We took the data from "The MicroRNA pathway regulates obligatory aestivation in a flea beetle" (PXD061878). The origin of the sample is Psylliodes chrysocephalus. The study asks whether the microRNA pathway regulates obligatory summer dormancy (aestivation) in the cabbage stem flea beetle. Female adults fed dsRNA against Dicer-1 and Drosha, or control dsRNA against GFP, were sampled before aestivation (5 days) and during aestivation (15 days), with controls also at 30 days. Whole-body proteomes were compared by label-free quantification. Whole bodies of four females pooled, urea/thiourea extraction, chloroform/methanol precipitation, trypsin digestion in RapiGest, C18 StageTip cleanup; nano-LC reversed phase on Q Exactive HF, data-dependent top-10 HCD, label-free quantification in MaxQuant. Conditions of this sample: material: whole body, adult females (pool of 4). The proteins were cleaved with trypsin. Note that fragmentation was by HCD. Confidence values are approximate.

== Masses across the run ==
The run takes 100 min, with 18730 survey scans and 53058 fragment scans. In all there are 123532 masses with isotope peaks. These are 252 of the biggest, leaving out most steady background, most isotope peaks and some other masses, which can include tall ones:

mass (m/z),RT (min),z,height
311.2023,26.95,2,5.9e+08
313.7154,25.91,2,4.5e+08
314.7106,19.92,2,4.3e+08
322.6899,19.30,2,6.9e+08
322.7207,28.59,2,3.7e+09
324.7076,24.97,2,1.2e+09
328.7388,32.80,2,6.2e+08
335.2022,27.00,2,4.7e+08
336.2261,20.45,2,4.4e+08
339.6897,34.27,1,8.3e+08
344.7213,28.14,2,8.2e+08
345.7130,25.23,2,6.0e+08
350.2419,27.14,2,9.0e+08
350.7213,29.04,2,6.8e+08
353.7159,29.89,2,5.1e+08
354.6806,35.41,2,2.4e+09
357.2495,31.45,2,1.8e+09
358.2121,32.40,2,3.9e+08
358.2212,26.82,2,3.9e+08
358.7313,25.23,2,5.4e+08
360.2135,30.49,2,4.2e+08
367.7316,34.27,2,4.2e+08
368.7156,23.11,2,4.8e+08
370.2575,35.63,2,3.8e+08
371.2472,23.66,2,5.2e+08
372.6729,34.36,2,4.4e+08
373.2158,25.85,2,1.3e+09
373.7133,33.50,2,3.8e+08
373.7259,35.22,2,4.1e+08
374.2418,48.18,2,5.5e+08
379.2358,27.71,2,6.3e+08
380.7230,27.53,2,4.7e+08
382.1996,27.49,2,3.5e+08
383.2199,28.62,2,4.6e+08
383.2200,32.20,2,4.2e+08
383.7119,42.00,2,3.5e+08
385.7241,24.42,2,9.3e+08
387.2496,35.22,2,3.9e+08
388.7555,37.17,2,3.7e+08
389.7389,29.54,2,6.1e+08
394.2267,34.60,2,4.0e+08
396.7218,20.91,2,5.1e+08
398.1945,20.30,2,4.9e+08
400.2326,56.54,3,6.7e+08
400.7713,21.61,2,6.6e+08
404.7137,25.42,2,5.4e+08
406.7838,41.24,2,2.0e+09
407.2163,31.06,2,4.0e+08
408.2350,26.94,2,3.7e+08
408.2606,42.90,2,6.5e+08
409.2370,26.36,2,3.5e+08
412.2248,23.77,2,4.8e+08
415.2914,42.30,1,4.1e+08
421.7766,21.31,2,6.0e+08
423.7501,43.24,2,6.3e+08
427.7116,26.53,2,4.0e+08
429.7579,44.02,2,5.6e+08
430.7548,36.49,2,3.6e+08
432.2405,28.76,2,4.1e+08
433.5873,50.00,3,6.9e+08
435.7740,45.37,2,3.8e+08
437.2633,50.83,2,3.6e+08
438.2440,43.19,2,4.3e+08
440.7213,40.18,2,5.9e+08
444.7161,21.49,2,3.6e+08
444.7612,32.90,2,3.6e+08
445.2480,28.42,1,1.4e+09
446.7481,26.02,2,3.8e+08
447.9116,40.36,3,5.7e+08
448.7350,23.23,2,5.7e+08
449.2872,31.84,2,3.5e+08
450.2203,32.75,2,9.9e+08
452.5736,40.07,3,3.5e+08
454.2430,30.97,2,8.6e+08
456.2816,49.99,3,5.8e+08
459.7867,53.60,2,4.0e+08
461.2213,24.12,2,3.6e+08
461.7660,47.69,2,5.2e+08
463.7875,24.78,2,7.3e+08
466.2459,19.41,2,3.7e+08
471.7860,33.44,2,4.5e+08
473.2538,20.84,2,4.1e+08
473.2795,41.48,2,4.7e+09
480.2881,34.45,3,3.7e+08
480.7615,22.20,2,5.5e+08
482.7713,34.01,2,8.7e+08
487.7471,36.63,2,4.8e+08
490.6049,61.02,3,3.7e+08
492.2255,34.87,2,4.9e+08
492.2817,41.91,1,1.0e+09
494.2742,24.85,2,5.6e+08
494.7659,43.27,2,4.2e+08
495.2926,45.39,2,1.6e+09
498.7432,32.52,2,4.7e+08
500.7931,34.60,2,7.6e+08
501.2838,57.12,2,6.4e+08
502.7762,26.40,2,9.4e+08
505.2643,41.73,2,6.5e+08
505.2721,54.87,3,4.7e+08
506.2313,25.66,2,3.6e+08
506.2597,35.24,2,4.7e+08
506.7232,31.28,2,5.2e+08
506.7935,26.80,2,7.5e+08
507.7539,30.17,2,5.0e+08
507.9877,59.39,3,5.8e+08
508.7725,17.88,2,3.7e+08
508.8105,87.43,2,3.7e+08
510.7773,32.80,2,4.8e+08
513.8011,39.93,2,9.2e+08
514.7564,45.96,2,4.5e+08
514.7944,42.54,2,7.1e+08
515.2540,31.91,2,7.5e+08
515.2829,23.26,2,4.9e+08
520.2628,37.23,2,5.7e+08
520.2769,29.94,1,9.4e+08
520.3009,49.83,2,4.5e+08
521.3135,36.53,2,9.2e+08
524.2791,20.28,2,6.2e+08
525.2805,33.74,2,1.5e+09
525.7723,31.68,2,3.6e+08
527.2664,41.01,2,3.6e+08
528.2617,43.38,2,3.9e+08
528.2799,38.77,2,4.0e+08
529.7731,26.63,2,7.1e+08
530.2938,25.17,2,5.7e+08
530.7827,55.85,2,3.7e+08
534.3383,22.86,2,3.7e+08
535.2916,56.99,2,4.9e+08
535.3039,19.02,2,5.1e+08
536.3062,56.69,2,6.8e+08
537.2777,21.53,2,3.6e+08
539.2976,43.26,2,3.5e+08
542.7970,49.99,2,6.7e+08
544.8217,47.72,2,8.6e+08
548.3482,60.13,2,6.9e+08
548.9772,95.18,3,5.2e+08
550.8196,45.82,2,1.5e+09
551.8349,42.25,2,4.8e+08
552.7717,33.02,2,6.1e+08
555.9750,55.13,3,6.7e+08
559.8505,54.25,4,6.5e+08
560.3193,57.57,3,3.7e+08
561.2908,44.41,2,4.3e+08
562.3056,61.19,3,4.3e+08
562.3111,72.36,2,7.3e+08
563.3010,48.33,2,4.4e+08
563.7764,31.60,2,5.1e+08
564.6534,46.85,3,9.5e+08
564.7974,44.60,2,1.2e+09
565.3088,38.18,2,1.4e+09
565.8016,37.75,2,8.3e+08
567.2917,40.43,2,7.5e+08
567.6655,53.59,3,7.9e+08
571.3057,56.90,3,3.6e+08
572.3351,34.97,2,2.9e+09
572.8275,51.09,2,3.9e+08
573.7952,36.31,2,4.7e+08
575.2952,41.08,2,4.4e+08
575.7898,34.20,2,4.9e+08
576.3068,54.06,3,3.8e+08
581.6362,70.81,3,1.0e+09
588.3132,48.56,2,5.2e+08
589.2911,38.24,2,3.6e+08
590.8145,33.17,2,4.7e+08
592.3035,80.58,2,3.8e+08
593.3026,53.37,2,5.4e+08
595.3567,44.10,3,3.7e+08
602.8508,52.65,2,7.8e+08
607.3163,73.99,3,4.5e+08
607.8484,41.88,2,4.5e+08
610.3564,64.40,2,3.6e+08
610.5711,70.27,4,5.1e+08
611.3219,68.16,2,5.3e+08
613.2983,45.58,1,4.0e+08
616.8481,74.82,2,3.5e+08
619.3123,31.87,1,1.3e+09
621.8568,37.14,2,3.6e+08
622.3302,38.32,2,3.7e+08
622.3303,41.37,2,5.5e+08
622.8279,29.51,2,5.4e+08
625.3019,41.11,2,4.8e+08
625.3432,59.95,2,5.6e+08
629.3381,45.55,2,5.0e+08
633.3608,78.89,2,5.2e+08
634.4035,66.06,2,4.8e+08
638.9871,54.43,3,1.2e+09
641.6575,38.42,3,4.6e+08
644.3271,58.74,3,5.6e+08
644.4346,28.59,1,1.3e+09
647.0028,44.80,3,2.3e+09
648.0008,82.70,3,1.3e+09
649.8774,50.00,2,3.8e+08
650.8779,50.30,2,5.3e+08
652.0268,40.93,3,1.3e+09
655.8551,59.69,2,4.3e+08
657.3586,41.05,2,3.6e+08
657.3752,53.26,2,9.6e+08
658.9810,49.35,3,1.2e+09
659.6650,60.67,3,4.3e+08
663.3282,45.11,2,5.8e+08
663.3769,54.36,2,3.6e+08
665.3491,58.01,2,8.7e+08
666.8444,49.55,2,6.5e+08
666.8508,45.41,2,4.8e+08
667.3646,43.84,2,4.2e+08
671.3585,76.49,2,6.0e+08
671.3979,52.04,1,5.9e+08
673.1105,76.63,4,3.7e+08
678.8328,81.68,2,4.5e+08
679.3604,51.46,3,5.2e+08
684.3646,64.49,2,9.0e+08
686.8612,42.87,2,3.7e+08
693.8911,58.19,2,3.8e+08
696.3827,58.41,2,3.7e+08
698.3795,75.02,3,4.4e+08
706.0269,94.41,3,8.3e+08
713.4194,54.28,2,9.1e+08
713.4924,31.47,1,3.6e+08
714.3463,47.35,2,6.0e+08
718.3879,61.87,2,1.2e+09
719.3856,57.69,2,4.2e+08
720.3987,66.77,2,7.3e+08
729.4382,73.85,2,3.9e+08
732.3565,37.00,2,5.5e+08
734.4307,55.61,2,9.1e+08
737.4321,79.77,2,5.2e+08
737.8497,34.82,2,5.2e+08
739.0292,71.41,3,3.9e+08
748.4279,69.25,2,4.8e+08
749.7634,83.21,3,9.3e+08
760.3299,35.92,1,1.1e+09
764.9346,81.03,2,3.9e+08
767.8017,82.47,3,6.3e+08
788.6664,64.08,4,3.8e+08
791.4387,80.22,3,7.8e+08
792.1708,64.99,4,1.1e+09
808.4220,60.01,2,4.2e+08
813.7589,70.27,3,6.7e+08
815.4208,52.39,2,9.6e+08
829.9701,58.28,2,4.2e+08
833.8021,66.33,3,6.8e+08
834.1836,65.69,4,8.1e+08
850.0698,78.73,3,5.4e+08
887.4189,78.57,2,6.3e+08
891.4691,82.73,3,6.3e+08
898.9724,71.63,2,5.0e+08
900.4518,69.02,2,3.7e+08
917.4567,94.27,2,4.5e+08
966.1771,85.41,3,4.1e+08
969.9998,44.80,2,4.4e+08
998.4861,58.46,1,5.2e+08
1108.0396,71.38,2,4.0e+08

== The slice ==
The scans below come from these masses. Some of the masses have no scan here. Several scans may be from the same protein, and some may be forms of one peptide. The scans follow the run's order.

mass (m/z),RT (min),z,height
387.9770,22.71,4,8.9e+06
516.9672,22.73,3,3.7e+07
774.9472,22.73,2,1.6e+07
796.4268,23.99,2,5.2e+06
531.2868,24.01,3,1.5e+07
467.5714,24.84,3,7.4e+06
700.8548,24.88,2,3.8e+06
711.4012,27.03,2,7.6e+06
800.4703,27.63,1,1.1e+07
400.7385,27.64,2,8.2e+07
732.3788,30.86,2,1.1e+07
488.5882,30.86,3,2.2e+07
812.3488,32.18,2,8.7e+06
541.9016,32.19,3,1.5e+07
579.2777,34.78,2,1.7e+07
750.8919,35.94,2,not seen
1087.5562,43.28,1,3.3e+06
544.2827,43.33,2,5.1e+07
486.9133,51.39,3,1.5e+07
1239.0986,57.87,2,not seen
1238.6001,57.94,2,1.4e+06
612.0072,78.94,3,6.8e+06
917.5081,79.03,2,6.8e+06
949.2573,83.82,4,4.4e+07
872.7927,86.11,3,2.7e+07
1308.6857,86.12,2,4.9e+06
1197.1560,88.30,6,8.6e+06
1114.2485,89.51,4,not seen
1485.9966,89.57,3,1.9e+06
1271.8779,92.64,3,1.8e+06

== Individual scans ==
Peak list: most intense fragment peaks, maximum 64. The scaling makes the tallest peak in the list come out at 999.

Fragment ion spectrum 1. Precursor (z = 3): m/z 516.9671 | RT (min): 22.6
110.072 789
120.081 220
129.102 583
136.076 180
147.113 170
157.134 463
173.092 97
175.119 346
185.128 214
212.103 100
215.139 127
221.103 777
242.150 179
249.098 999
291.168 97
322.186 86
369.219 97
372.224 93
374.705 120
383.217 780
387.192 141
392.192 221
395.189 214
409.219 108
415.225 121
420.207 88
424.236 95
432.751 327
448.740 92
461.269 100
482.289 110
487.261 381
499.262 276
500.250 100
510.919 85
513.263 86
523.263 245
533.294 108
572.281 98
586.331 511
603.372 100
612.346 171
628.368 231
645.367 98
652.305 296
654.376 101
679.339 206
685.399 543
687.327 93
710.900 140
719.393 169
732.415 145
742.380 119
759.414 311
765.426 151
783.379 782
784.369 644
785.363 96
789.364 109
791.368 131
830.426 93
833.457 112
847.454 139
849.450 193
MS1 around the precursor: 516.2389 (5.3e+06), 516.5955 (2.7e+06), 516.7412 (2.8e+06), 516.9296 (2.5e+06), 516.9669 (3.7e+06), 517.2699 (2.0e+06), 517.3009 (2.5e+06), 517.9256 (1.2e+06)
Assignments:
  175.119 y1 +R
  487.261 y5
  586.331 y6 +V
  685.399 y7 +V
  461.269 y9++ +HV
  710.900 y14++
  628.368 b6
  765.426 b7 +H
  383.217 b7++
  432.751 b8++ +V
  482.289 b9++ +V
  374.705 b7-NH3++
  424.236 b8-NH3++
  110.072 imm(H)
Peptide: KLETGVHVVVGTPGR
Confidence: almost certain
Protein: Eukaryotic initiation factor 4A (PSYICH_LOCUS13145, A0A9P0GLY0)

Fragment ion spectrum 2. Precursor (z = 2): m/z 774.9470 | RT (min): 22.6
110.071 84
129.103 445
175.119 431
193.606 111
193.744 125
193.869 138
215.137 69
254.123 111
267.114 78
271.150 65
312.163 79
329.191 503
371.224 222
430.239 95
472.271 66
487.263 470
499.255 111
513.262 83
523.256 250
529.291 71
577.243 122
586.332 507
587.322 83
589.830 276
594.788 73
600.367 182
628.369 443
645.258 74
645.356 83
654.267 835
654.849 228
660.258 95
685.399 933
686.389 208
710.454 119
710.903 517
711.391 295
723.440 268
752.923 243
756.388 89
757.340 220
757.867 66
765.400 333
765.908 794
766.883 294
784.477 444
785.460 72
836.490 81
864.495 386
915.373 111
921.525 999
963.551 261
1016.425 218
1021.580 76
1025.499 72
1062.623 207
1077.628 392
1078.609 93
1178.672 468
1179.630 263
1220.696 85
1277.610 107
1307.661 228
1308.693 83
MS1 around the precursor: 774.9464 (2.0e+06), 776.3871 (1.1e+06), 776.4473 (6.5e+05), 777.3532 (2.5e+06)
The same neutral mass as scan 1, at another charge and at about the same time. Shared peaks include scan 1's b6, y1, y5, y6, y7 and y14++.
Assignments:
  175.119 y1 +R
  329.191 y3 +PG
  430.239 y4 +T
  487.263 y5 +G
  586.332 y6 +V
  685.399 y7 +V
  784.477 y8 +V
  921.525 y9 +H
  1077.628 y11 +GV
  1178.672 y12 +T
  589.830 y12++
  710.903 y14++ +LE
  371.224 b3 +KLE
  472.271 b4 +T
  529.291 b5 +G
  628.369 b6 +V
  864.495 b8 +HV
  963.551 b9 +V
  1062.623 b10 +V
  1220.696 b12 +GT
  312.163 y3-NH3
  645.356 y13-H2O++
  600.367 a6
  110.071 imm(H)
Peptide: KLETGVHVVVGTPGR
Confidence: almost certain
Protein: Eukaryotic initiation factor 4A (PSYICH_LOCUS13145, A0A9P0GLY0)

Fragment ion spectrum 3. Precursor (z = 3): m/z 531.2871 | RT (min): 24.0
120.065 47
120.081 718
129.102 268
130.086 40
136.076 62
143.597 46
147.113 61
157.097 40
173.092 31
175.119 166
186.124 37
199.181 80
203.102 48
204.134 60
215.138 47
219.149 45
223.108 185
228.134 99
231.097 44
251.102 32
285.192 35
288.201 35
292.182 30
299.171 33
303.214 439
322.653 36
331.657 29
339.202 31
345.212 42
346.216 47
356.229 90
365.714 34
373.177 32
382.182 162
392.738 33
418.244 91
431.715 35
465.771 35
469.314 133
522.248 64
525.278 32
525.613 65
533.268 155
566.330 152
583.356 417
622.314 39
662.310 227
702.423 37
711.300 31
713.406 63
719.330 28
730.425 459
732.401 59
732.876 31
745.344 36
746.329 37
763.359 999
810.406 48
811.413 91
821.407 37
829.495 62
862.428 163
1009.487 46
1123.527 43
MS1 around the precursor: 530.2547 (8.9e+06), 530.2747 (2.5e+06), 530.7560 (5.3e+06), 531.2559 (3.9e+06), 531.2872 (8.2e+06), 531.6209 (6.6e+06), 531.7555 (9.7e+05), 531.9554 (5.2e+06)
Assignments:
  175.119 y1 +R
  303.214 y2 +K
  418.244 y3 +D
  533.268 y4 +D
  662.310 y5 +E
  331.657 y5++
  763.359 y6 +T
  382.182 y6++
  862.428 y7 +V
  431.715 y7++
  1009.487 y8 +F
  1123.527 y9 +N
  186.124 b2 +KG
  285.192 b3 +V
  356.229 b4 +A
  469.314 b5 +I
  583.356 b6 +N
  292.182 b6++
  730.425 b7 +F
  365.714 b7++
  829.495 b8 +V
  465.771 b9++ +T
  143.597 y2-NH3++
  322.653 y5-H2O++
  745.344 y6-H2O
  746.329 y6-NH3
  373.177 y6-H2O++
  339.202 b4-NH3
  566.330 b6-NH3
  713.406 b7-NH3
  525.278 precursor-H2O+++
  525.613 precursor-NH3+++
  129.102 int. GV-CO
  157.097 int. GV
  203.102 int. TE-CO
  228.134 int. IN
  231.097 int. TE
  299.171 int. AIN
  120.081 imm(F)
Peptide: KGVAINFVTEDDKR
Confidence: almost certain
Protein: Eukaryotic initiation factor 4A (PSYICH_LOCUS13145, A0A9P0GLY0)

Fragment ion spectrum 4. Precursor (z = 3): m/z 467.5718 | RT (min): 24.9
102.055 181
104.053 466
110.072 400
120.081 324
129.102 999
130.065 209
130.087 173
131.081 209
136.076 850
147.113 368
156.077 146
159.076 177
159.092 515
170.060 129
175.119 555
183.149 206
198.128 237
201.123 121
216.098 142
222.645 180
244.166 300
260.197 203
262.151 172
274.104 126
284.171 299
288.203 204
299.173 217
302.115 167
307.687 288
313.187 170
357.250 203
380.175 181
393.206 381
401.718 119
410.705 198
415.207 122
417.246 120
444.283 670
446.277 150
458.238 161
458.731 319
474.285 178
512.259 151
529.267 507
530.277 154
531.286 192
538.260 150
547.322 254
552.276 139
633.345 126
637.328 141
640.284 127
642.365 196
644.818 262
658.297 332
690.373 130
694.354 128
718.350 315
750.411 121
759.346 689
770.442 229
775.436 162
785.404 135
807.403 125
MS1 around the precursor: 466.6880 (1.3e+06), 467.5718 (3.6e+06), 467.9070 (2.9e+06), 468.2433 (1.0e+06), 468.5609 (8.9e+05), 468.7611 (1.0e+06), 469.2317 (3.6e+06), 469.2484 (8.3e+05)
Assignments:
  147.113 y1 +K
  284.171 y2 +H
  415.207 y3 +M
  658.297 y5 +EN
  759.346 y6 +T
  380.175 y6++
  529.267 b4
  642.365 b5 +L
  129.102 y1-H2O
  130.087 y1-NH3
  640.284 y5-H2O
  102.055 imm(E)
  104.053 imm(M)
  110.072 imm(H)
  159.092 imm(W)
Peptide: KVDWLTENMHK
Confidence: almost certain
Protein: Eukaryotic initiation factor 4A (PSYICH_LOCUS13145, A0A9P0GLY0)

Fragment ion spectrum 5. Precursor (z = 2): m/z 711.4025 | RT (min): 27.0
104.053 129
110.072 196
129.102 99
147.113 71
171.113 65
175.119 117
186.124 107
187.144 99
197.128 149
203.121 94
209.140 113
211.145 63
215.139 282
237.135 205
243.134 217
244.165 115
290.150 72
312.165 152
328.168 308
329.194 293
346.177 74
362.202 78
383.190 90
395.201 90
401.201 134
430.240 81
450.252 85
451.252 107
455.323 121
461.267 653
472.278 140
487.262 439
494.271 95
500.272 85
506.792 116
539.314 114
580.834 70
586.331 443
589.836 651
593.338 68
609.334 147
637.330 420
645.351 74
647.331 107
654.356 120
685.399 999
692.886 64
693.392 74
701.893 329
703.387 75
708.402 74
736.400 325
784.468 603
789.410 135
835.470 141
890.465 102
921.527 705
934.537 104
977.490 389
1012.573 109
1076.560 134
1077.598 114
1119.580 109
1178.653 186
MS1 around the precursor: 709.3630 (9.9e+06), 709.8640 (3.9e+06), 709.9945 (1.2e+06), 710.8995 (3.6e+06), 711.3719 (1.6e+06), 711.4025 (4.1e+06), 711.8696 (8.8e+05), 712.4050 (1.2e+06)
Assignments:
  175.119 y1 +R
  329.194 y3 +PG
  430.240 y4 +T
  487.262 y5 +G
  586.331 y6 +V
  685.399 y7 +V
  784.468 y8 +V
  921.527 y9 +H
  461.267 y9++
  539.314 y11++ +GV
  589.836 y12++ +T
  654.356 y13++ +E
  243.134 b2 +LE
  401.201 b4 +TG
  500.272 b5 +V
  637.330 b6 +H
  736.400 b7 +V
  835.470 b8 +V
  934.537 b9 +V
  312.165 y3-NH3
  580.834 y12-H2O++
  645.351 y13-H2O++
  383.190 b4-H2O
  215.139 a2
  472.278 a5
  609.334 a6
  708.402 a7
  701.893 precursor-H2O++
  209.140 int. VH-CO
  237.135 int. VH
  395.201 int. TGVH
  110.072 imm(H)
Peptide: LETGVHVVVGTPGR selected as M+1
Confidence: almost certain
Protein: Eukaryotic initiation factor 4A (PSYICH_LOCUS13145, A0A9P0GLY0)

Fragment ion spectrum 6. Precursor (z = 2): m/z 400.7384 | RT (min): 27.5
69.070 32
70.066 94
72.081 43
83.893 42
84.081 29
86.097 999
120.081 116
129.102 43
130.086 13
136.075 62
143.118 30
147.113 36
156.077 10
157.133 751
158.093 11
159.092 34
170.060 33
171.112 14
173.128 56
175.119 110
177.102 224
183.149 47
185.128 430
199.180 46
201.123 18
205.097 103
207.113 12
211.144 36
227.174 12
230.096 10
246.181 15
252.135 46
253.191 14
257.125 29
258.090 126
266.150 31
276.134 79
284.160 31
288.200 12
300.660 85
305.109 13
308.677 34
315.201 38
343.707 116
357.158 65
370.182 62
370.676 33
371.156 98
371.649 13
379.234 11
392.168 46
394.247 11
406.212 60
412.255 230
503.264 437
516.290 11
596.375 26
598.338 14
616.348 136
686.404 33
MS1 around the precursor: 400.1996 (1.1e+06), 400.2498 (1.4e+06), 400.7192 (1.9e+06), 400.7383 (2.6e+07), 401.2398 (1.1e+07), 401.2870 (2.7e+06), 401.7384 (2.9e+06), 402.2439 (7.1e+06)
Assignments:
  147.113 y1 +K
  246.181 y2 +V
  406.212 y3 +C(cam)
  503.264 y4 +P
  252.135 y4++
  616.348 y5 +I
  308.677 y5++
  185.128 b2 +AI
  129.102 y1-H2O
  130.086 y1-NH3
  157.133 a2
  183.149 int. IP-CO
  199.180 int. II-CO
  211.144 int. IP
  227.174 int. II
  230.096 int. PC(cam)-CO
  258.090 int. PC(cam)
  357.158 int. PC(cam)V
  70.066 imm(P)
  72.081 imm(V)
  84.081 imm(K-NH3)
  86.097 imm(L/I)
Peptide: AIIPC(cam)VK
Confidence: almost certain
Protein: Eukaryotic initiation factor 4A (PSYICH_LOCUS13145, A0A9P0GLY0)

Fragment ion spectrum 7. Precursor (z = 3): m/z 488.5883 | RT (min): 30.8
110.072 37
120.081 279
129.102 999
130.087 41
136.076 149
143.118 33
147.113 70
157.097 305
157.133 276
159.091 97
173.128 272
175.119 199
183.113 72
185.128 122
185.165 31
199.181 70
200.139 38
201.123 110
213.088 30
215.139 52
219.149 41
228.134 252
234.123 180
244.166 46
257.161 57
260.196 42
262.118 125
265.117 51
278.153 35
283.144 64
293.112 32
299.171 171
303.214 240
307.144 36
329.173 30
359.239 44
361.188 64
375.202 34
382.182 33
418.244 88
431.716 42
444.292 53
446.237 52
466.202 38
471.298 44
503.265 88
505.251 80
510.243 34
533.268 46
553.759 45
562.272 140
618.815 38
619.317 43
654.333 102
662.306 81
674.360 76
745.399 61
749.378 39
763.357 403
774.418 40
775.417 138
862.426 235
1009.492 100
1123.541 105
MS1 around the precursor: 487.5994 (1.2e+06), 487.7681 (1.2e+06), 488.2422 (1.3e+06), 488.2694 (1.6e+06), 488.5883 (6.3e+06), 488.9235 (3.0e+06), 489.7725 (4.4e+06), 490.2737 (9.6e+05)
Compared with scan 3, the neutral mass is about 128.10 Da lighter. Shared peaks include that scan's y4, y5, y6, y6++, y7, y7++, y8 and y9. Shifted by that mass: that scan's b3 to 157.097 (b2 here), b4 to 228.134 (b3 here).
Assignments:
  175.119 y1 +R
  303.214 y2 +K
  418.244 y3 +D
  533.268 y4 +D
  662.306 y5 +E
  763.357 y6 +T
  382.182 y6++
  862.426 y7 +V
  431.716 y7++
  1009.492 y8 +F
  505.251 y8++
  1123.541 y9 +N
  562.272 y9++
  618.815 y10++ +I
  654.333 y11++ +A
  157.097 b2 +GV
  228.134 b3 +A
  553.759 y9-NH3++
  129.102 a2
  200.139 a3
  157.133 int. AI-CO
  173.128 int. VT-CO
  183.113 int. VT-H2O
  185.128 int. AI
  201.123 int. VT
  234.123 int. NF-CO
  262.118 int. NF
  299.171 int. AIN
  361.188 int. NFV
  375.202 int. INF
  446.237 int. AINF
  120.081 imm(F)
  619.317 y10++ 13C
Peptide: GVAINFVTEDDKR
Confidence: almost certain
Protein: Eukaryotic initiation factor 4A (PSYICH_LOCUS13145, A0A9P0GLY0)

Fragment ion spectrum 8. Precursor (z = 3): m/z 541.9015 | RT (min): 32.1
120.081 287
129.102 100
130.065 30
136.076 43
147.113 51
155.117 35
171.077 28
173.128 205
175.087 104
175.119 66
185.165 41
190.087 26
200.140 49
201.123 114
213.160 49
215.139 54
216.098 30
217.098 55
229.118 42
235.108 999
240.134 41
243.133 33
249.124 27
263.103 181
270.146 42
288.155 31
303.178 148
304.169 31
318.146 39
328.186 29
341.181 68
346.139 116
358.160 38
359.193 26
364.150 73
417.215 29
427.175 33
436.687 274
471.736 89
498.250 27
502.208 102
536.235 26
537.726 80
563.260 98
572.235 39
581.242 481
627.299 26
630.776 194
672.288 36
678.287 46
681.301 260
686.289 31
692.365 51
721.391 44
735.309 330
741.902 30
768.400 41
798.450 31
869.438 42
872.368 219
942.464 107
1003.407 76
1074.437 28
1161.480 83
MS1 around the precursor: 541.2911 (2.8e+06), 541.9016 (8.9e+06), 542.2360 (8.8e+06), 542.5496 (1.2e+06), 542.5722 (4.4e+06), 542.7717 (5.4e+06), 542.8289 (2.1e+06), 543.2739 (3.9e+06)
Assignments:
  175.119 y1 +R
  303.178 y2 +Q
  563.260 y4 +ME
  678.287 y5 +D
  735.309 y6 +G
  872.368 y7 +H
  436.687 y7++
  1003.407 y8 +M
  502.208 y8++
  1074.437 y9 +A
  537.726 y9++
  1161.480 y10 +S
  581.242 y10++
  630.776 y11++ +V
  681.301 y12++ +T
  263.103 b2 +DF
  364.150 b3 +T
  572.235 y10-H2O++
  346.139 b3-H2O
  235.108 a2
  173.128 int. TV-CO
  201.123 int. TV
  249.124 int. FT
  270.146 int. TVS-H2O
  288.155 int. TVS
  359.193 int. TVSA
  427.175 int. SAMH
  120.081 imm(F)
Peptide: DFTVSAMHGDMEQR
Confidence: almost certain
Protein: Eukaryotic initiation factor 4A (PSYICH_LOCUS13145, A0A9P0GLY0)

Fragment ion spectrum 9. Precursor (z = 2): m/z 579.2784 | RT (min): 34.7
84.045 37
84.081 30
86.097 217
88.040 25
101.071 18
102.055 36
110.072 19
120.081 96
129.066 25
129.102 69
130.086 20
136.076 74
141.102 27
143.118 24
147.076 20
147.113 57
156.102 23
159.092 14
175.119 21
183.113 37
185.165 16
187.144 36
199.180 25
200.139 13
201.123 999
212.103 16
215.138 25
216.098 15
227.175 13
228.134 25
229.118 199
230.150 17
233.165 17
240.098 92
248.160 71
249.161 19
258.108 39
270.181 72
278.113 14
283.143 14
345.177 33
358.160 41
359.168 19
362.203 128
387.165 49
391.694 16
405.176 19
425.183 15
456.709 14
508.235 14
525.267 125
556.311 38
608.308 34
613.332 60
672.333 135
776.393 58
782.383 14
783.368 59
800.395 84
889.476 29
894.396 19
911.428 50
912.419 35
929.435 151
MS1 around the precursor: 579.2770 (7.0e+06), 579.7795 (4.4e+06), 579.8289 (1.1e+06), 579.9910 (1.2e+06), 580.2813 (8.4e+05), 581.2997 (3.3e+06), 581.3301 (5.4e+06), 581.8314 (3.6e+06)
Assignments:
  147.113 y1 +K
  248.160 y2 +T
  362.203 y3 +N
  525.267 y4 +Y
  672.333 y5 +F
  800.395 y6 +Q
  929.435 y7 +E
  229.118 b2 +DI
  358.160 b3 +E
  129.102 y1-H2O
  130.086 y1-NH3
  230.150 y2-H2O
  345.177 y3-NH3
  508.235 y4-NH3
  782.383 y6-H2O
  783.368 y6-NH3
  391.694 y6-H2O++
  911.428 y7-H2O
  456.709 y7-NH3++
  88.040 a1
  201.123 a2
  216.098 int. NT
  240.098 int. EQ-H2O
  258.108 int. EQ
  278.113 int. YN
  387.165 int. EQF-H2O
  405.176 int. EQF
  425.183 int. FYN
  84.045 imm(E-H2O)
  84.081 imm(K-NH3)
  86.097 imm(L/I)
  101.071 imm(Q)
  102.055 imm(E)
  120.081 imm(F)
  136.076 imm(Y)
Peptide: DIEQFYNTK
Confidence: almost certain
Protein: Eukaryotic initiation factor 4A (PSYICH_LOCUS13145, A0A9P0GLY0)

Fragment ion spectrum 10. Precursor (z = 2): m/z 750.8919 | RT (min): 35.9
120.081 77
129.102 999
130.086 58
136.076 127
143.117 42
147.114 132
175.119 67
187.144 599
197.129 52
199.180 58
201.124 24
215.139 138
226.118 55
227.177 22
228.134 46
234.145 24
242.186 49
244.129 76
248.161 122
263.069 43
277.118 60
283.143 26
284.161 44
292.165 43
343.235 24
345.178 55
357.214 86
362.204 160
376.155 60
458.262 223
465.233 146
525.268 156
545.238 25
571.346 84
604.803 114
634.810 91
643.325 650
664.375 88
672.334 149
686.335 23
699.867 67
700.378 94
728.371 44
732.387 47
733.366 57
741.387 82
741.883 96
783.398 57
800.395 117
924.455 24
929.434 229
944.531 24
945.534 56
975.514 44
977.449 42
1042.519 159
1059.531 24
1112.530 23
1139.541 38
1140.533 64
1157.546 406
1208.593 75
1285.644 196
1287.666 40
Assignments:
  147.114 y1 +K
  248.161 y2 +T
  362.204 y3 +N
  525.268 y4 +Y
  672.334 y5 +F
  800.395 y6 +Q
  929.434 y7 +E
  1042.519 y8 +I
  1157.546 y9 +D
  1285.644 y10 +K
  643.325 y10++
  699.867 y11++ +L
  215.139 b2 +TL
  343.235 b3 +K
  458.262 b4 +D
  571.346 b5 +I
  975.514 b8 +EQF
  129.102 y1-H2O
  130.086 y1-NH3
  345.178 y3-NH3
  1139.541 y9-H2O
  634.810 y10-NH3++
  197.129 b2-H2O
  187.144 a2
  741.387 precursor-H2O++
  741.883 precursor-NH3++
  242.186 int. LK
  244.129 int. KD
  357.214 int. LKD
  120.081 imm(F)
  136.076 imm(Y)
Peptide: TLKDIEQFYNTK selected as M+1
Confidence: almost certain
Protein: Eukaryotic initiation factor 4A (PSYICH_LOCUS13145, A0A9P0GLY0)

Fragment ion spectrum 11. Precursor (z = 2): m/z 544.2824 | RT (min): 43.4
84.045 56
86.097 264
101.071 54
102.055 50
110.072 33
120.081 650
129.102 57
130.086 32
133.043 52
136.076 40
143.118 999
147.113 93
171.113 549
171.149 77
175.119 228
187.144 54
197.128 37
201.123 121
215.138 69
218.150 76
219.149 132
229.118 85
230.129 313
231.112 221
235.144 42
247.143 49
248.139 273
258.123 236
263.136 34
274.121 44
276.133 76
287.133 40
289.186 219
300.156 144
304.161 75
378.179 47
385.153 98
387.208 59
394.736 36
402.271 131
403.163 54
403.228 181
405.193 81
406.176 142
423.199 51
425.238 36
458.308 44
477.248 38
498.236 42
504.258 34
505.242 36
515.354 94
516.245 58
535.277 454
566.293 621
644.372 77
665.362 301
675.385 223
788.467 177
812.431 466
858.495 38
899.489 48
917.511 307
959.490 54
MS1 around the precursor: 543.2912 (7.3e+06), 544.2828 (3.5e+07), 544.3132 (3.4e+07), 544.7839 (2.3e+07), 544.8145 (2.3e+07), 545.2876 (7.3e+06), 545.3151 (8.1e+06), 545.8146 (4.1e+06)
Assignments:
  175.119 y1 +R
  304.161 y2 +E
  403.228 y3 +V
  566.293 y4 +Y
  665.362 y5 +V
  812.431 y6 +F
  959.490 y7 +F
  276.133 b2 +QF
  423.199 b3 +F
  287.133 y2-NH3
  258.123 b2-H2O
  405.193 b3-H2O
  406.176 b3-NH3
  504.258 b4-H2O
  505.242 b4-NH3
  101.071 a1
  248.139 a2
  535.277 precursor-H2O++
  201.123 int. VE-CO
  219.149 int. FV-CO
  229.118 int. VE
  235.144 int. VY-CO
  247.143 int. FV
  263.136 int. VY
  84.045 imm(E-H2O)
  102.055 imm(E)
  120.081 imm(F)
  136.076 imm(Y)
Peptide: QFFVYVER
Confidence: almost certain
Protein: Eukaryotic initiation factor 4A (PSYICH_LOCUS13145, A0A9P0GLY0)
Another precursor seems to contribute: AVELC(cam)LIAAK/2 at m/z 544.31, with y1 147.113, b2 171.113, y2 218.150, y3 289.186, b3 300.156, y4 402.271, y5 515.354, y6 675.385, y7 788.467, y8 917.511

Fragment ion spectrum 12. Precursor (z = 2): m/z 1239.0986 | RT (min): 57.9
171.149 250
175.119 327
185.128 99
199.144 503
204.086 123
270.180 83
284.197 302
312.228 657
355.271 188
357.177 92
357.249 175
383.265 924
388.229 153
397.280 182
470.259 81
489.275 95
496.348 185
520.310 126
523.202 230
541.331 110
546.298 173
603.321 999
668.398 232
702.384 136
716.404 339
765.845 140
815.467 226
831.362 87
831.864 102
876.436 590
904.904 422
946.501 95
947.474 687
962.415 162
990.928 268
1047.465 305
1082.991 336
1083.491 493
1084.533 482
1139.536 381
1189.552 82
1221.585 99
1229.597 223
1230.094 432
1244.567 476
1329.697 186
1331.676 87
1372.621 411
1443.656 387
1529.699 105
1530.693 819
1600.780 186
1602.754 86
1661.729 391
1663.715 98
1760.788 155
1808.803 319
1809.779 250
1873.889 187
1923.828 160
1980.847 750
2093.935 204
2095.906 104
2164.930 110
Assignments:
  175.119 y1 +R
  388.229 y3 +NV
  489.275 y4 +T
  546.298 y5 +G
  603.321 y6 +G
  716.404 y7 +I
  876.436 y8 +C(cam)
  947.474 y9 +A
  1084.533 y10 +H
  1244.567 y11 +C(cam)
  1372.621 y12 +Q
  1443.656 y13 +A
  1530.693 y14 +S
  765.845 y14++
  1661.729 y15 +M
  831.362 y15++
  1808.803 y16 +F
  904.904 y16++
  1923.828 y17 +D
  962.415 y17++
  1980.847 y18 +G
  990.928 y18++
  2093.935 y19 +L
  1047.465 y19++
  1082.991 y20++ +A
  1139.536 y21++ +I
  199.144 b2 +VV
  312.228 b3 +I
  383.265 b4 +A
  496.348 b5 +L
  668.398 b7 +GD
  815.467 b8 +F
  946.501 b9 +M
  1760.788 b16
  1873.889 b17 +I
  171.149 a2
  355.271 a4
  1229.597 precursor-H2O++
  1230.094 precursor-NH3++
  185.128 int. IA
  284.197 int. VIA
  357.177 int. ALGD
  397.280 int. VIAL
  831.864 y15++ 13C
  1083.491 y20++ 13C
Peptide: VVIALGDFMSAQC(cam)HAC(cam)IGGTNVR selected as M+1
Confidence: almost certain
Protein: Eukaryotic initiation factor 4A (PSYICH_LOCUS13145, A0A9P0GLY0)

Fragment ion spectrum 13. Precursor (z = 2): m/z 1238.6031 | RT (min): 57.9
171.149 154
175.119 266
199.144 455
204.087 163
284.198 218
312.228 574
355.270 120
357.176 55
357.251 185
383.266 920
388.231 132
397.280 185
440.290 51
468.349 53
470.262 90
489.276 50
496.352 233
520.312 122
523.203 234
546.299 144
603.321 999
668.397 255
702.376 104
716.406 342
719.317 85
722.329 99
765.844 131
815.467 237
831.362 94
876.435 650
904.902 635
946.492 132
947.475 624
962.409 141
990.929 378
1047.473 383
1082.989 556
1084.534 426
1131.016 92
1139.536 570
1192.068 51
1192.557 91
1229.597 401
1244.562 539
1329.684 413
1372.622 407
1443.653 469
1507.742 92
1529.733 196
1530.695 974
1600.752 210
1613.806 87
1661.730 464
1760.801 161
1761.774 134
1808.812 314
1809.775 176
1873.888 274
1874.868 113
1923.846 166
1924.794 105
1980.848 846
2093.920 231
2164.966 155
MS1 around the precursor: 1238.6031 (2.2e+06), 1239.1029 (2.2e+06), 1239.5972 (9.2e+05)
Assignments:
  175.119 y1 +R
  388.231 y3 +NV
  489.276 y4 +T
  546.299 y5 +G
  603.321 y6 +G
  716.406 y7 +I
  876.435 y8 +C(cam)
  947.475 y9 +A
  1084.534 y10 +H
  1244.562 y11 +C(cam)
  1372.622 y12 +Q
  1443.653 y13 +A
  722.329 y13++
  1530.695 y14 +S
  765.844 y14++
  1661.730 y15 +M
  831.362 y15++
  1808.812 y16 +F
  904.902 y16++
  1923.846 y17 +D
  962.409 y17++
  1980.848 y18 +G
  990.929 y18++
  2093.920 y19 +L
  1047.473 y19++
  2164.966 y20 +A
  1082.989 y20++
  1139.536 y21++ +I
  199.144 b2 +VV
  312.228 b3 +I
  383.266 b4 +A
  496.352 b5 +L
  668.397 b7 +GD
  815.467 b8 +F
  1529.733 b14
  1600.752 b15 +A
  1760.801 b16 +C(cam)
  1873.888 b17 +I
  1131.016 y21-NH3++
  171.149 a2
  355.270 a4
  1229.597 precursor-H2O++
  284.198 int. VIA
  357.176 int. ALGD
  397.280 int. VIAL
Peptide: VVIALGDFMSAQC(cam)HAC(cam)IGGTNVR
Confidence: almost certain
Protein: Eukaryotic initiation factor 4A (PSYICH_LOCUS13145, A0A9P0GLY0)

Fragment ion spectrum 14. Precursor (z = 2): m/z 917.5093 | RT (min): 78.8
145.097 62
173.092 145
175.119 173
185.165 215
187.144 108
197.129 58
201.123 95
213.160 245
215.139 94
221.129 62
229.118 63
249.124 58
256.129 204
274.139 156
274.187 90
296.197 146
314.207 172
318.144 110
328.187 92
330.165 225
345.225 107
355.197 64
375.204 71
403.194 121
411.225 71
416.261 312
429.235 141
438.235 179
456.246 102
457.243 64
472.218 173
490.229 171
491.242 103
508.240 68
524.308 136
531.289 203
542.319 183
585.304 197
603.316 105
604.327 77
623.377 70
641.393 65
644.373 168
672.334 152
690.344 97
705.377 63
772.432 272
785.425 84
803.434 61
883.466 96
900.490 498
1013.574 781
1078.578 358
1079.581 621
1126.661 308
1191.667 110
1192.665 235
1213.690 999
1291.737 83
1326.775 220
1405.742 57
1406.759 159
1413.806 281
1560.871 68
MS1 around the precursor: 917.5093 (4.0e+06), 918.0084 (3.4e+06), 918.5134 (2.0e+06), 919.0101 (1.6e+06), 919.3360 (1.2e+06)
Assignments:
  175.119 y1 +R
  274.187 y2 +V
  345.225 y3 +A
  416.261 y4 +A
  531.289 y5 +D
  644.373 y6 +I
  772.432 y7 +Q
  900.490 y8 +Q
  1013.574 y9 +L
  1126.661 y10 +I
  1213.690 y11 +S
  1326.775 y12 +I
  1413.806 y13 +S
  1560.871 y14 +F
  173.092 b2 +TA
  274.139 b3 +T
  508.240 b5 +FS
  883.466 y8-NH3
  256.129 b3-H2O
  403.194 b4-H2O
  490.229 b5-H2O
  603.316 b6-H2O
  690.344 b7-H2O
  803.434 b8-H2O
  145.097 a2
  201.123 int. SI
  221.129 int. TF-CO
  229.118 int. ID
  249.124 int. TF
  296.197 int. ISI-H2O
  314.207 int. ISI
Peptide: TATFSISILQQIDAAVR
Confidence: almost certain
Protein: Eukaryotic initiation factor 4A (PSYICH_LOCUS13145, A0A9P0GLY0)

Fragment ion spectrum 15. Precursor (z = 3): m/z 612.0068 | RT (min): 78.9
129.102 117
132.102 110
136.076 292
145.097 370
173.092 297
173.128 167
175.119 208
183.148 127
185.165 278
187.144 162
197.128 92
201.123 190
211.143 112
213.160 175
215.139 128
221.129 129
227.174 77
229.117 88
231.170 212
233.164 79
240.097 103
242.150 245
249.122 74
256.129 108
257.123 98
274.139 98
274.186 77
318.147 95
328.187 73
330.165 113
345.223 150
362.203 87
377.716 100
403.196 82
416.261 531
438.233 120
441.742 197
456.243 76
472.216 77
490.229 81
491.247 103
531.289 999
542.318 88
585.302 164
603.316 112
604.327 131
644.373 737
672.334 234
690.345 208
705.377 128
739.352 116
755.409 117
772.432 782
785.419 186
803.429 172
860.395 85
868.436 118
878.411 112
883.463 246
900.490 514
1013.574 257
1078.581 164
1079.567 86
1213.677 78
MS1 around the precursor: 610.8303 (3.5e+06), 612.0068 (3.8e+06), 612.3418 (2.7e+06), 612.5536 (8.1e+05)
The same neutral mass as scan 14, at another charge and at about the same time. Recurring here: that scan's y2, y3, y4, y5, y6, y7, y8 and y9.
Assignments:
  175.119 y1 +R
  274.186 y2 +V
  345.223 y3 +A
  416.261 y4 +A
  531.289 y5 +D
  644.373 y6 +I
  772.432 y7 +Q
  900.490 y8 +Q
  1013.574 y9 +L
  173.092 b2 +TA
  274.139 b3 +T
  755.409 y7-NH3
  377.716 y7-H2O++
  883.463 y8-NH3
  441.742 y8-H2O++
  256.129 b3-H2O
  403.196 b4-H2O
  490.229 b5-H2O
  603.316 b6-H2O
  690.345 b7-H2O
  803.429 b8-H2O
  145.097 a2
  173.128 int. SI-CO
  201.123 int. SI
  221.129 int. TF-CO
  227.174 int. IL
  229.117 int. ID
  242.150 int. LQ
  249.122 int. TF
  257.123 int. QQ
Peptide: TATFSISILQQIDAAVR
Confidence: almost certain
Protein: Eukaryotic initiation factor 4A (PSYICH_LOCUS13145, A0A9P0GLY0)

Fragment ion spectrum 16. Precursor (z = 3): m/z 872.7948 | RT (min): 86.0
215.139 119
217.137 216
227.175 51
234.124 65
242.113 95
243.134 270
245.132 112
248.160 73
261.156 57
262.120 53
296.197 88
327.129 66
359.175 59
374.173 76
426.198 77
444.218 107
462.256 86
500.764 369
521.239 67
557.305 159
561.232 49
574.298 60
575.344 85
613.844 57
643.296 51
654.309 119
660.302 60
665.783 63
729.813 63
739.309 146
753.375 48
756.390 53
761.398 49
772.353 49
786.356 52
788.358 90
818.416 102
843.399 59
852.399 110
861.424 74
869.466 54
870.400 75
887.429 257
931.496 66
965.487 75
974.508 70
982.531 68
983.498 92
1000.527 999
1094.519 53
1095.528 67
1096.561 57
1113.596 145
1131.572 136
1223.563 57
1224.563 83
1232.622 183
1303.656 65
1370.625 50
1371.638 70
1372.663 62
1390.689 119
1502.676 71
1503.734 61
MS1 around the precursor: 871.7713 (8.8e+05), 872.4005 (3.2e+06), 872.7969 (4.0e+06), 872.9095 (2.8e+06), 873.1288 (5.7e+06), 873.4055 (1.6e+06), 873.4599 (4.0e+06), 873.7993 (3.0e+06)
Assignments:
  248.160 y2 +TK
  462.256 y4 +DV
  575.344 y5 +L
  500.764 y9++
  1131.572 y10 +M
  1232.622 y11 +T
  1303.656 y12 +A
  1390.689 y13 +S
  245.132 b2 +ML
  359.175 b3 +N
  561.232 b5 +SD
  660.302 b6 +V
  788.358 b7 +Q
  887.429 b8 +V
  1113.596 b10 +IL
  870.400 b8-NH3
  1096.561 b10-NH3
  217.137 a2
  227.175 int. IL
  327.129 int. PND
  426.198 int. PNDV
  654.309 int. PNDVLD
Peptide: MLNSDVQVILLSATMPNDVLDVTK
Confidence: almost certain
Protein: Eukaryotic initiation factor 4A (PSYICH_LOCUS13145, A0A9P0GLY0)

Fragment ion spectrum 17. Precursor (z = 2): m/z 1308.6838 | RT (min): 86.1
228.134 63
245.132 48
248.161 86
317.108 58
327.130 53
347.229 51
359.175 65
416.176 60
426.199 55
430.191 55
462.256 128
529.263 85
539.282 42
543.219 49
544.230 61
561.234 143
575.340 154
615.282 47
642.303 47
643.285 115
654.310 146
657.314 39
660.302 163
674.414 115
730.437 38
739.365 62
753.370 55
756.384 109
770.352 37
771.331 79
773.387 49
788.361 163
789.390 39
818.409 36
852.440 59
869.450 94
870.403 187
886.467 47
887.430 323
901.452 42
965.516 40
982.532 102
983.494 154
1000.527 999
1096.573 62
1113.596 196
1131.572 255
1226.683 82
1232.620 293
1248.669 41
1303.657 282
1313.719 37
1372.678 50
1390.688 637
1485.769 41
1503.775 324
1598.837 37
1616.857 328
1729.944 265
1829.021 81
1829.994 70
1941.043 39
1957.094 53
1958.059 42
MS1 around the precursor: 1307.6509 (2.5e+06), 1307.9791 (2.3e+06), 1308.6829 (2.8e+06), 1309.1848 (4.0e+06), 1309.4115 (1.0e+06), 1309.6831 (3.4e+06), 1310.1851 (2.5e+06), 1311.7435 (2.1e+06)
Same neutral mass as scan 16, at another charge and at about the same time. Recurring here: that scan's b10, y2, y4, y5, y10, y11, y12 and y13.
Assignments:
  248.161 y2 +TK
  347.229 y3 +V
  462.256 y4 +D
  575.340 y5 +L
  674.414 y6 +V
  1131.572 y10
  1232.620 y11 +T
  1303.657 y12 +A
  1390.688 y13 +S
  1503.775 y14 +L
  1729.944 y16 +IL
  1829.021 y17 +V
  245.132 b2 +ML
  359.175 b3 +N
  561.234 b5 +SD
  660.302 b6 +V
  788.361 b7 +Q
  887.430 b8 +V
  1113.596 b10 +IL
  1226.683 b11 +L
  1313.719 b12 +S
  1372.678 y13-H2O
  543.219 b5-H2O
  770.352 b7-H2O
  771.331 b7-NH3
  870.403 b8-NH3
  983.494 b9-NH3
  1096.573 b10-NH3
  1598.837 b15-H2O
  228.134 int. LN
  317.108 int. NSD
  327.130 int. PND
  416.176 int. NSDV
  426.199 int. PNDV
  430.191 int. LNSD
  539.282 int. PNDVL
  654.310 int. PNDVLD
Peptide: MLNSDVQVILLSATMPNDVLDVTK
Confidence: almost certain
Protein: Eukaryotic initiation factor 4A (PSYICH_LOCUS13145, A0A9P0GLY0)

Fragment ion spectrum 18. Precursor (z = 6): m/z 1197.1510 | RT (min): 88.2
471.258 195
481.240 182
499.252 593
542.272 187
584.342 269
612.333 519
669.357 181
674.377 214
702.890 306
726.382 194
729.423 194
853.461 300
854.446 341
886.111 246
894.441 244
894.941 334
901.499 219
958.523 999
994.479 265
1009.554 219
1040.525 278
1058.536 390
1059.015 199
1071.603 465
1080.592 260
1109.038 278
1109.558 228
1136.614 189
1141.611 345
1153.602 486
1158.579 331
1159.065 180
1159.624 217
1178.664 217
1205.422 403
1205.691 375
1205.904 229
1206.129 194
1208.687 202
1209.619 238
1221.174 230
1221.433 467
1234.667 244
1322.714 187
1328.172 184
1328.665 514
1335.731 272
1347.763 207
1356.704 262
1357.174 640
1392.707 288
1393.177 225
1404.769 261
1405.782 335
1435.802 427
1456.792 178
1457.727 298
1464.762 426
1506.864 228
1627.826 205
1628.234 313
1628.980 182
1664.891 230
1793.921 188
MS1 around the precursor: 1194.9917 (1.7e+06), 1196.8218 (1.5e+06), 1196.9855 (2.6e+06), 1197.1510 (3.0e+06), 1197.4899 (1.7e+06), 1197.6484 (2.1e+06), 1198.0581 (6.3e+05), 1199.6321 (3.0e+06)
Assignments: none
Peptide: no confident match

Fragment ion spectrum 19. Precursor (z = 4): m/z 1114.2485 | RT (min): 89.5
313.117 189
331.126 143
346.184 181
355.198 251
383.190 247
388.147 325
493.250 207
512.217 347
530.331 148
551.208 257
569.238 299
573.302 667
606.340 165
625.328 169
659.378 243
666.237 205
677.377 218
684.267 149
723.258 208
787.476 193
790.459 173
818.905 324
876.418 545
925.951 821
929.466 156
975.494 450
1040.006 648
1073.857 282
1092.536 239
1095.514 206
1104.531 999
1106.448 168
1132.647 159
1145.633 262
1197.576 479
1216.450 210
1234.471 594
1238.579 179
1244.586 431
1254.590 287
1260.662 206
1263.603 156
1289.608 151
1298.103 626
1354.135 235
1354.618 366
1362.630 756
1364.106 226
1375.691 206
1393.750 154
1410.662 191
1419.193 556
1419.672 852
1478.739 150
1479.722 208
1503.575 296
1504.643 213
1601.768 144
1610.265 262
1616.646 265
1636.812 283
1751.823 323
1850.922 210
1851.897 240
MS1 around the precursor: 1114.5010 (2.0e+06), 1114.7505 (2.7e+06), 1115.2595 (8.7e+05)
Assignments:
  530.331 y4
  659.378 y5 +E
  787.476 y6 +K
  1145.633 y9 +MNL
  1260.662 y10 +D
  1375.691 y11 +D
  1636.812 y13 +NF
  818.905 y13++
  1751.823 y14 +D
  876.418 y14++
  1850.922 y15 +V
  925.951 y15++
  975.494 y16++ +V
  1040.006 y17++ +E
  1104.531 y18++ +E
  1197.576 y19++ +W
  1254.590 y20++ +N
  1298.103 y21++ +S
  1362.630 y22++ +E
  1419.193 y23++ +I
  1610.265 y27++
  1073.857 y27+++
  331.126 b3 +DSQ
  388.147 b4 +G
  551.208 b5 +Y
  666.237 b6 +D
  723.258 b7 +G
  1234.471 b12
  1503.575 b15 +PDG
  1616.646 b16 +I
  1095.514 y18-H2O++
  1289.608 y21-NH3++
  1354.135 y22-NH3++
  1410.662 y23-NH3++
  1601.768 y27-NH3++
  313.117 b3-H2O
  1216.450 b12-H2O
  383.190 int. PDGI
  512.217 int. PPGME
Peptide: DSQGYDGPPGMEPDGIIESNWEEVVDNFDDMNLKEELLR selected as M+1
Confidence: almost certain
Protein: Eukaryotic initiation factor 4A (PSYICH_LOCUS13145, A0A9P0GLY0)

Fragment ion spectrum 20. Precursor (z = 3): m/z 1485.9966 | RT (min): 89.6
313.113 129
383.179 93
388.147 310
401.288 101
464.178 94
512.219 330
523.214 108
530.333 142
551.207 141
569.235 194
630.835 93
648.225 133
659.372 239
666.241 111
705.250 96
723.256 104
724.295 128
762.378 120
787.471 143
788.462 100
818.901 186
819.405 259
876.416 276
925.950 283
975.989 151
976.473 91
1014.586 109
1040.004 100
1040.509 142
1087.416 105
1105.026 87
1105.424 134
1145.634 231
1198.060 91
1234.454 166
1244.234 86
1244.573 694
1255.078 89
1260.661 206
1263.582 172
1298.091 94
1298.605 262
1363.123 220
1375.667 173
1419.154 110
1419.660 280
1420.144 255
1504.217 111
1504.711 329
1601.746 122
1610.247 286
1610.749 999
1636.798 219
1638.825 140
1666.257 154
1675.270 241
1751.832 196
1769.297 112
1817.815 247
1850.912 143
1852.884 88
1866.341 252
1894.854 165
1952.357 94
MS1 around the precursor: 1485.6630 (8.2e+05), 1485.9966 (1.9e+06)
Assignments:
  401.288 y3 +LLR
  530.333 y4 +E
  659.372 y5 +E
  787.471 y6 +K
  1014.586 y8 +NL
  1145.634 y9 +M
  1260.661 y10 +D
  630.835 y10++
  1375.667 y11 +D
  1636.798 y13 +NF
  818.901 y13++
  1751.832 y14 +D
  876.416 y14++
  1850.912 y15 +V
  925.950 y15++
  1040.004 y17++ +EV
  1255.078 y20++ +N(deam)WE
  1298.605 y21++ +S
  1363.123 y22++ +E
  1419.660 y23++ +I
  1504.711 y25++ +GI
  1610.749 y27++ +PD
  1675.270 y28++ +E
  1769.297 y30++ +GM
  1817.815 y31++ +P
  1866.341 y32++ +P
  1894.854 y33++ +G
  1952.357 y34++ +D
  388.147 b4
  551.207 b5 +Y
  666.241 b6 +D
  723.256 b7 +G
  1105.424 b11
  1234.454 b12 +E
  1601.746 y27-H2O++
  1666.257 y28-H2O++
  313.113 b3-H2O
  648.225 b6-H2O
  705.250 b7-H2O
  1087.416 b11-H2O
  523.214 a5
  464.178 int. QGYD
  512.219 int. PPGME
  819.405 y13++ 13C
  1040.509 y17++ 13C
Peptide: DSQGYDGPPGMEPDGIIESN(deam)WEEVVDNFDDMNLKEELLR selected as M+2
Confidence: highly likely
Protein: Eukaryotic initiation factor 4A (PSYICH_LOCUS13145, A0A9P0GLY0)

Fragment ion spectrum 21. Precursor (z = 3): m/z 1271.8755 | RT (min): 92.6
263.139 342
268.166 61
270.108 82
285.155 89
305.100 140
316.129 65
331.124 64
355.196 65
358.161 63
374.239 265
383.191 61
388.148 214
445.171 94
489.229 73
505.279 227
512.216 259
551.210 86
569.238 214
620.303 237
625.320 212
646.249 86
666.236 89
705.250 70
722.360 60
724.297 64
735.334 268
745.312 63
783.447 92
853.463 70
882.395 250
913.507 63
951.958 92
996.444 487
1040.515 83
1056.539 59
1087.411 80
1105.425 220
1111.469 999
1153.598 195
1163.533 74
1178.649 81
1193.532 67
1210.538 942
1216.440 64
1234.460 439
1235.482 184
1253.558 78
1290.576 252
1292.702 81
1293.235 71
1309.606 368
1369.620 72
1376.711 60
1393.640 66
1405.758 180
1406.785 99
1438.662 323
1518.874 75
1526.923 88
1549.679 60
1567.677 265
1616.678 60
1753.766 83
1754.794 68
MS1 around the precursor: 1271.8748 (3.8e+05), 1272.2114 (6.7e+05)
Assignments:
  374.239 y3 +NLK
  505.279 y4 +M
  620.303 y5 +D
  735.334 y6 +D
  882.395 y7 +F
  996.444 y8 +N
  1111.469 y9 +D
  1210.538 y10 +V
  1309.606 y11 +V
  1438.662 y12 +E
  1567.677 y13 +E
  1753.766 y14 +W
  1290.576 y22++
  331.124 b3 +DSQ
  388.148 b4 +G
  551.210 b5 +Y
  666.236 b6 +D
  1105.425 b11
  1234.460 b12 +E
  1549.679 y13-H2O
  705.250 b7-H2O
  1087.411 b11-H2O
  270.108 int. DGP
  316.129 int. WE
  358.161 int. EEV
  383.191 int. PDGI
  445.171 int. WEE
  512.216 int. PPGME
  625.320 int. PDGIIE
Peptide: DSQGYDGPPGMEPDGIIESN(deam)WEEVVDNFDDMNLK
Confidence: highly likely
Competing matches: DSQGYDGPPGMEPDGIIESNWEEVVDNFDDMNLK selected as M+1, less likely
Deamidation and a 13C precursor both add about 1 Da.
Protein: Eukaryotic initiation factor 4A (PSYICH_LOCUS13145, A0A9P0GLY0)

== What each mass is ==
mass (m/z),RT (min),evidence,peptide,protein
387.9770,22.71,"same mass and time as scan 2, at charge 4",KLETGVHVVVGTPGR,Eukaryotic initiation factor 4A (A0A9P0GLY0)
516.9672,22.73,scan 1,KLETGVHVVVGTPGR,Eukaryotic initiation factor 4A (A0A9P0GLY0)
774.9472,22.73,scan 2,KLETGVHVVVGTPGR,Eukaryotic initiation factor 4A (A0A9P0GLY0)
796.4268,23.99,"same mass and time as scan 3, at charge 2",KGVAINFVTEDDKR,Eukaryotic initiation factor 4A (A0A9P0GLY0)
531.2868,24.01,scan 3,KGVAINFVTEDDKR,Eukaryotic initiation factor 4A (A0A9P0GLY0)
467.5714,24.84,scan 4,KVDWLTENMHK,Eukaryotic initiation factor 4A (A0A9P0GLY0)
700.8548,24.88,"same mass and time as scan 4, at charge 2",KVDWLTENMHK,Eukaryotic initiation factor 4A (A0A9P0GLY0)
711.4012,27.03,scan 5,LETGVHVVVGTPGR selected as M+1,Eukaryotic initiation factor 4A (A0A9P0GLY0)
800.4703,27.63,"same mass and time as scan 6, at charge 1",AIIPC(cam)VK,Eukaryotic initiation factor 4A (A0A9P0GLY0)
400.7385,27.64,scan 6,AIIPC(cam)VK,Eukaryotic initiation factor 4A (A0A9P0GLY0)
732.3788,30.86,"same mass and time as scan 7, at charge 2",GVAINFVTEDDKR,Eukaryotic initiation factor 4A (A0A9P0GLY0)
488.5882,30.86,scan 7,GVAINFVTEDDKR,Eukaryotic initiation factor 4A (A0A9P0GLY0)
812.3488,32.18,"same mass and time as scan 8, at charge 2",DFTVSAMHGDMEQR,Eukaryotic initiation factor 4A (A0A9P0GLY0)
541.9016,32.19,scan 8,DFTVSAMHGDMEQR,Eukaryotic initiation factor 4A (A0A9P0GLY0)
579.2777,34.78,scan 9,DIEQFYNTK,Eukaryotic initiation factor 4A (A0A9P0GLY0)
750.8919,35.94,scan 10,TLKDIEQFYNTK selected as M+1,Eukaryotic initiation factor 4A (A0A9P0GLY0)
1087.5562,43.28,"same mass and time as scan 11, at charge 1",QFFVYVER,Eukaryotic initiation factor 4A (A0A9P0GLY0)
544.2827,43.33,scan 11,QFFVYVER,Eukaryotic initiation factor 4A (A0A9P0GLY0)
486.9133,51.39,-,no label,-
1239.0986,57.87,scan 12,VVIALGDFMSAQC(cam)HAC(cam)IGGTNVR selected as M+1,Eukaryotic initiation factor 4A (A0A9P0GLY0)
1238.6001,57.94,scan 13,VVIALGDFMSAQC(cam)HAC(cam)IGGTNVR,Eukaryotic initiation factor 4A (A0A9P0GLY0)
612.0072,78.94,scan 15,TATFSISILQQIDAAVR,Eukaryotic initiation factor 4A (A0A9P0GLY0)
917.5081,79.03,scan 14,TATFSISILQQIDAAVR,Eukaryotic initiation factor 4A (A0A9P0GLY0)
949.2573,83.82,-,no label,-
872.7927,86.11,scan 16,MLNSDVQVILLSATMPNDVLDVTK,Eukaryotic initiation factor 4A (A0A9P0GLY0)
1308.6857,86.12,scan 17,MLNSDVQVILLSATMPNDVLDVTK,Eukaryotic initiation factor 4A (A0A9P0GLY0)
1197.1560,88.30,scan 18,no label,-
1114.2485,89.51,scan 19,DSQGYDGPPGMEPDGIIESNWEEVVDNFDDMNLKEELLR selected as M+1,Eukaryotic initiation factor 4A (A0A9P0GLY0)
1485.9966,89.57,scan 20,DSQGYDGPPGMEPDGIIESN(deam)WEEVVDNFDDMNLKEELLR selected as M+2,Eukaryotic initiation factor 4A (A0A9P0GLY0)
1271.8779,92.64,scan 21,DSQGYDGPPGMEPDGIIESN(deam)WEEVVDNFDDMNLK,Eukaryotic initiation factor 4A (A0A9P0GLY0)

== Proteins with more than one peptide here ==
- Scans 1, 2, 3, 4, 5, 6, 7, 8, 9, 10, 11, 12, 13, 14, 15, 16, 17, 19, 20 and 21: 15 peptides of Eukaryotic initiation factor 4A (PSYICH_LOCUS13145, A0A9P0GLY0). These scans cover residues 22-60, 77-83, 98-114, 134-156, 161-175, 216-239, 262-269, 298-308, 310-323 and 383-408 of its 420 residues.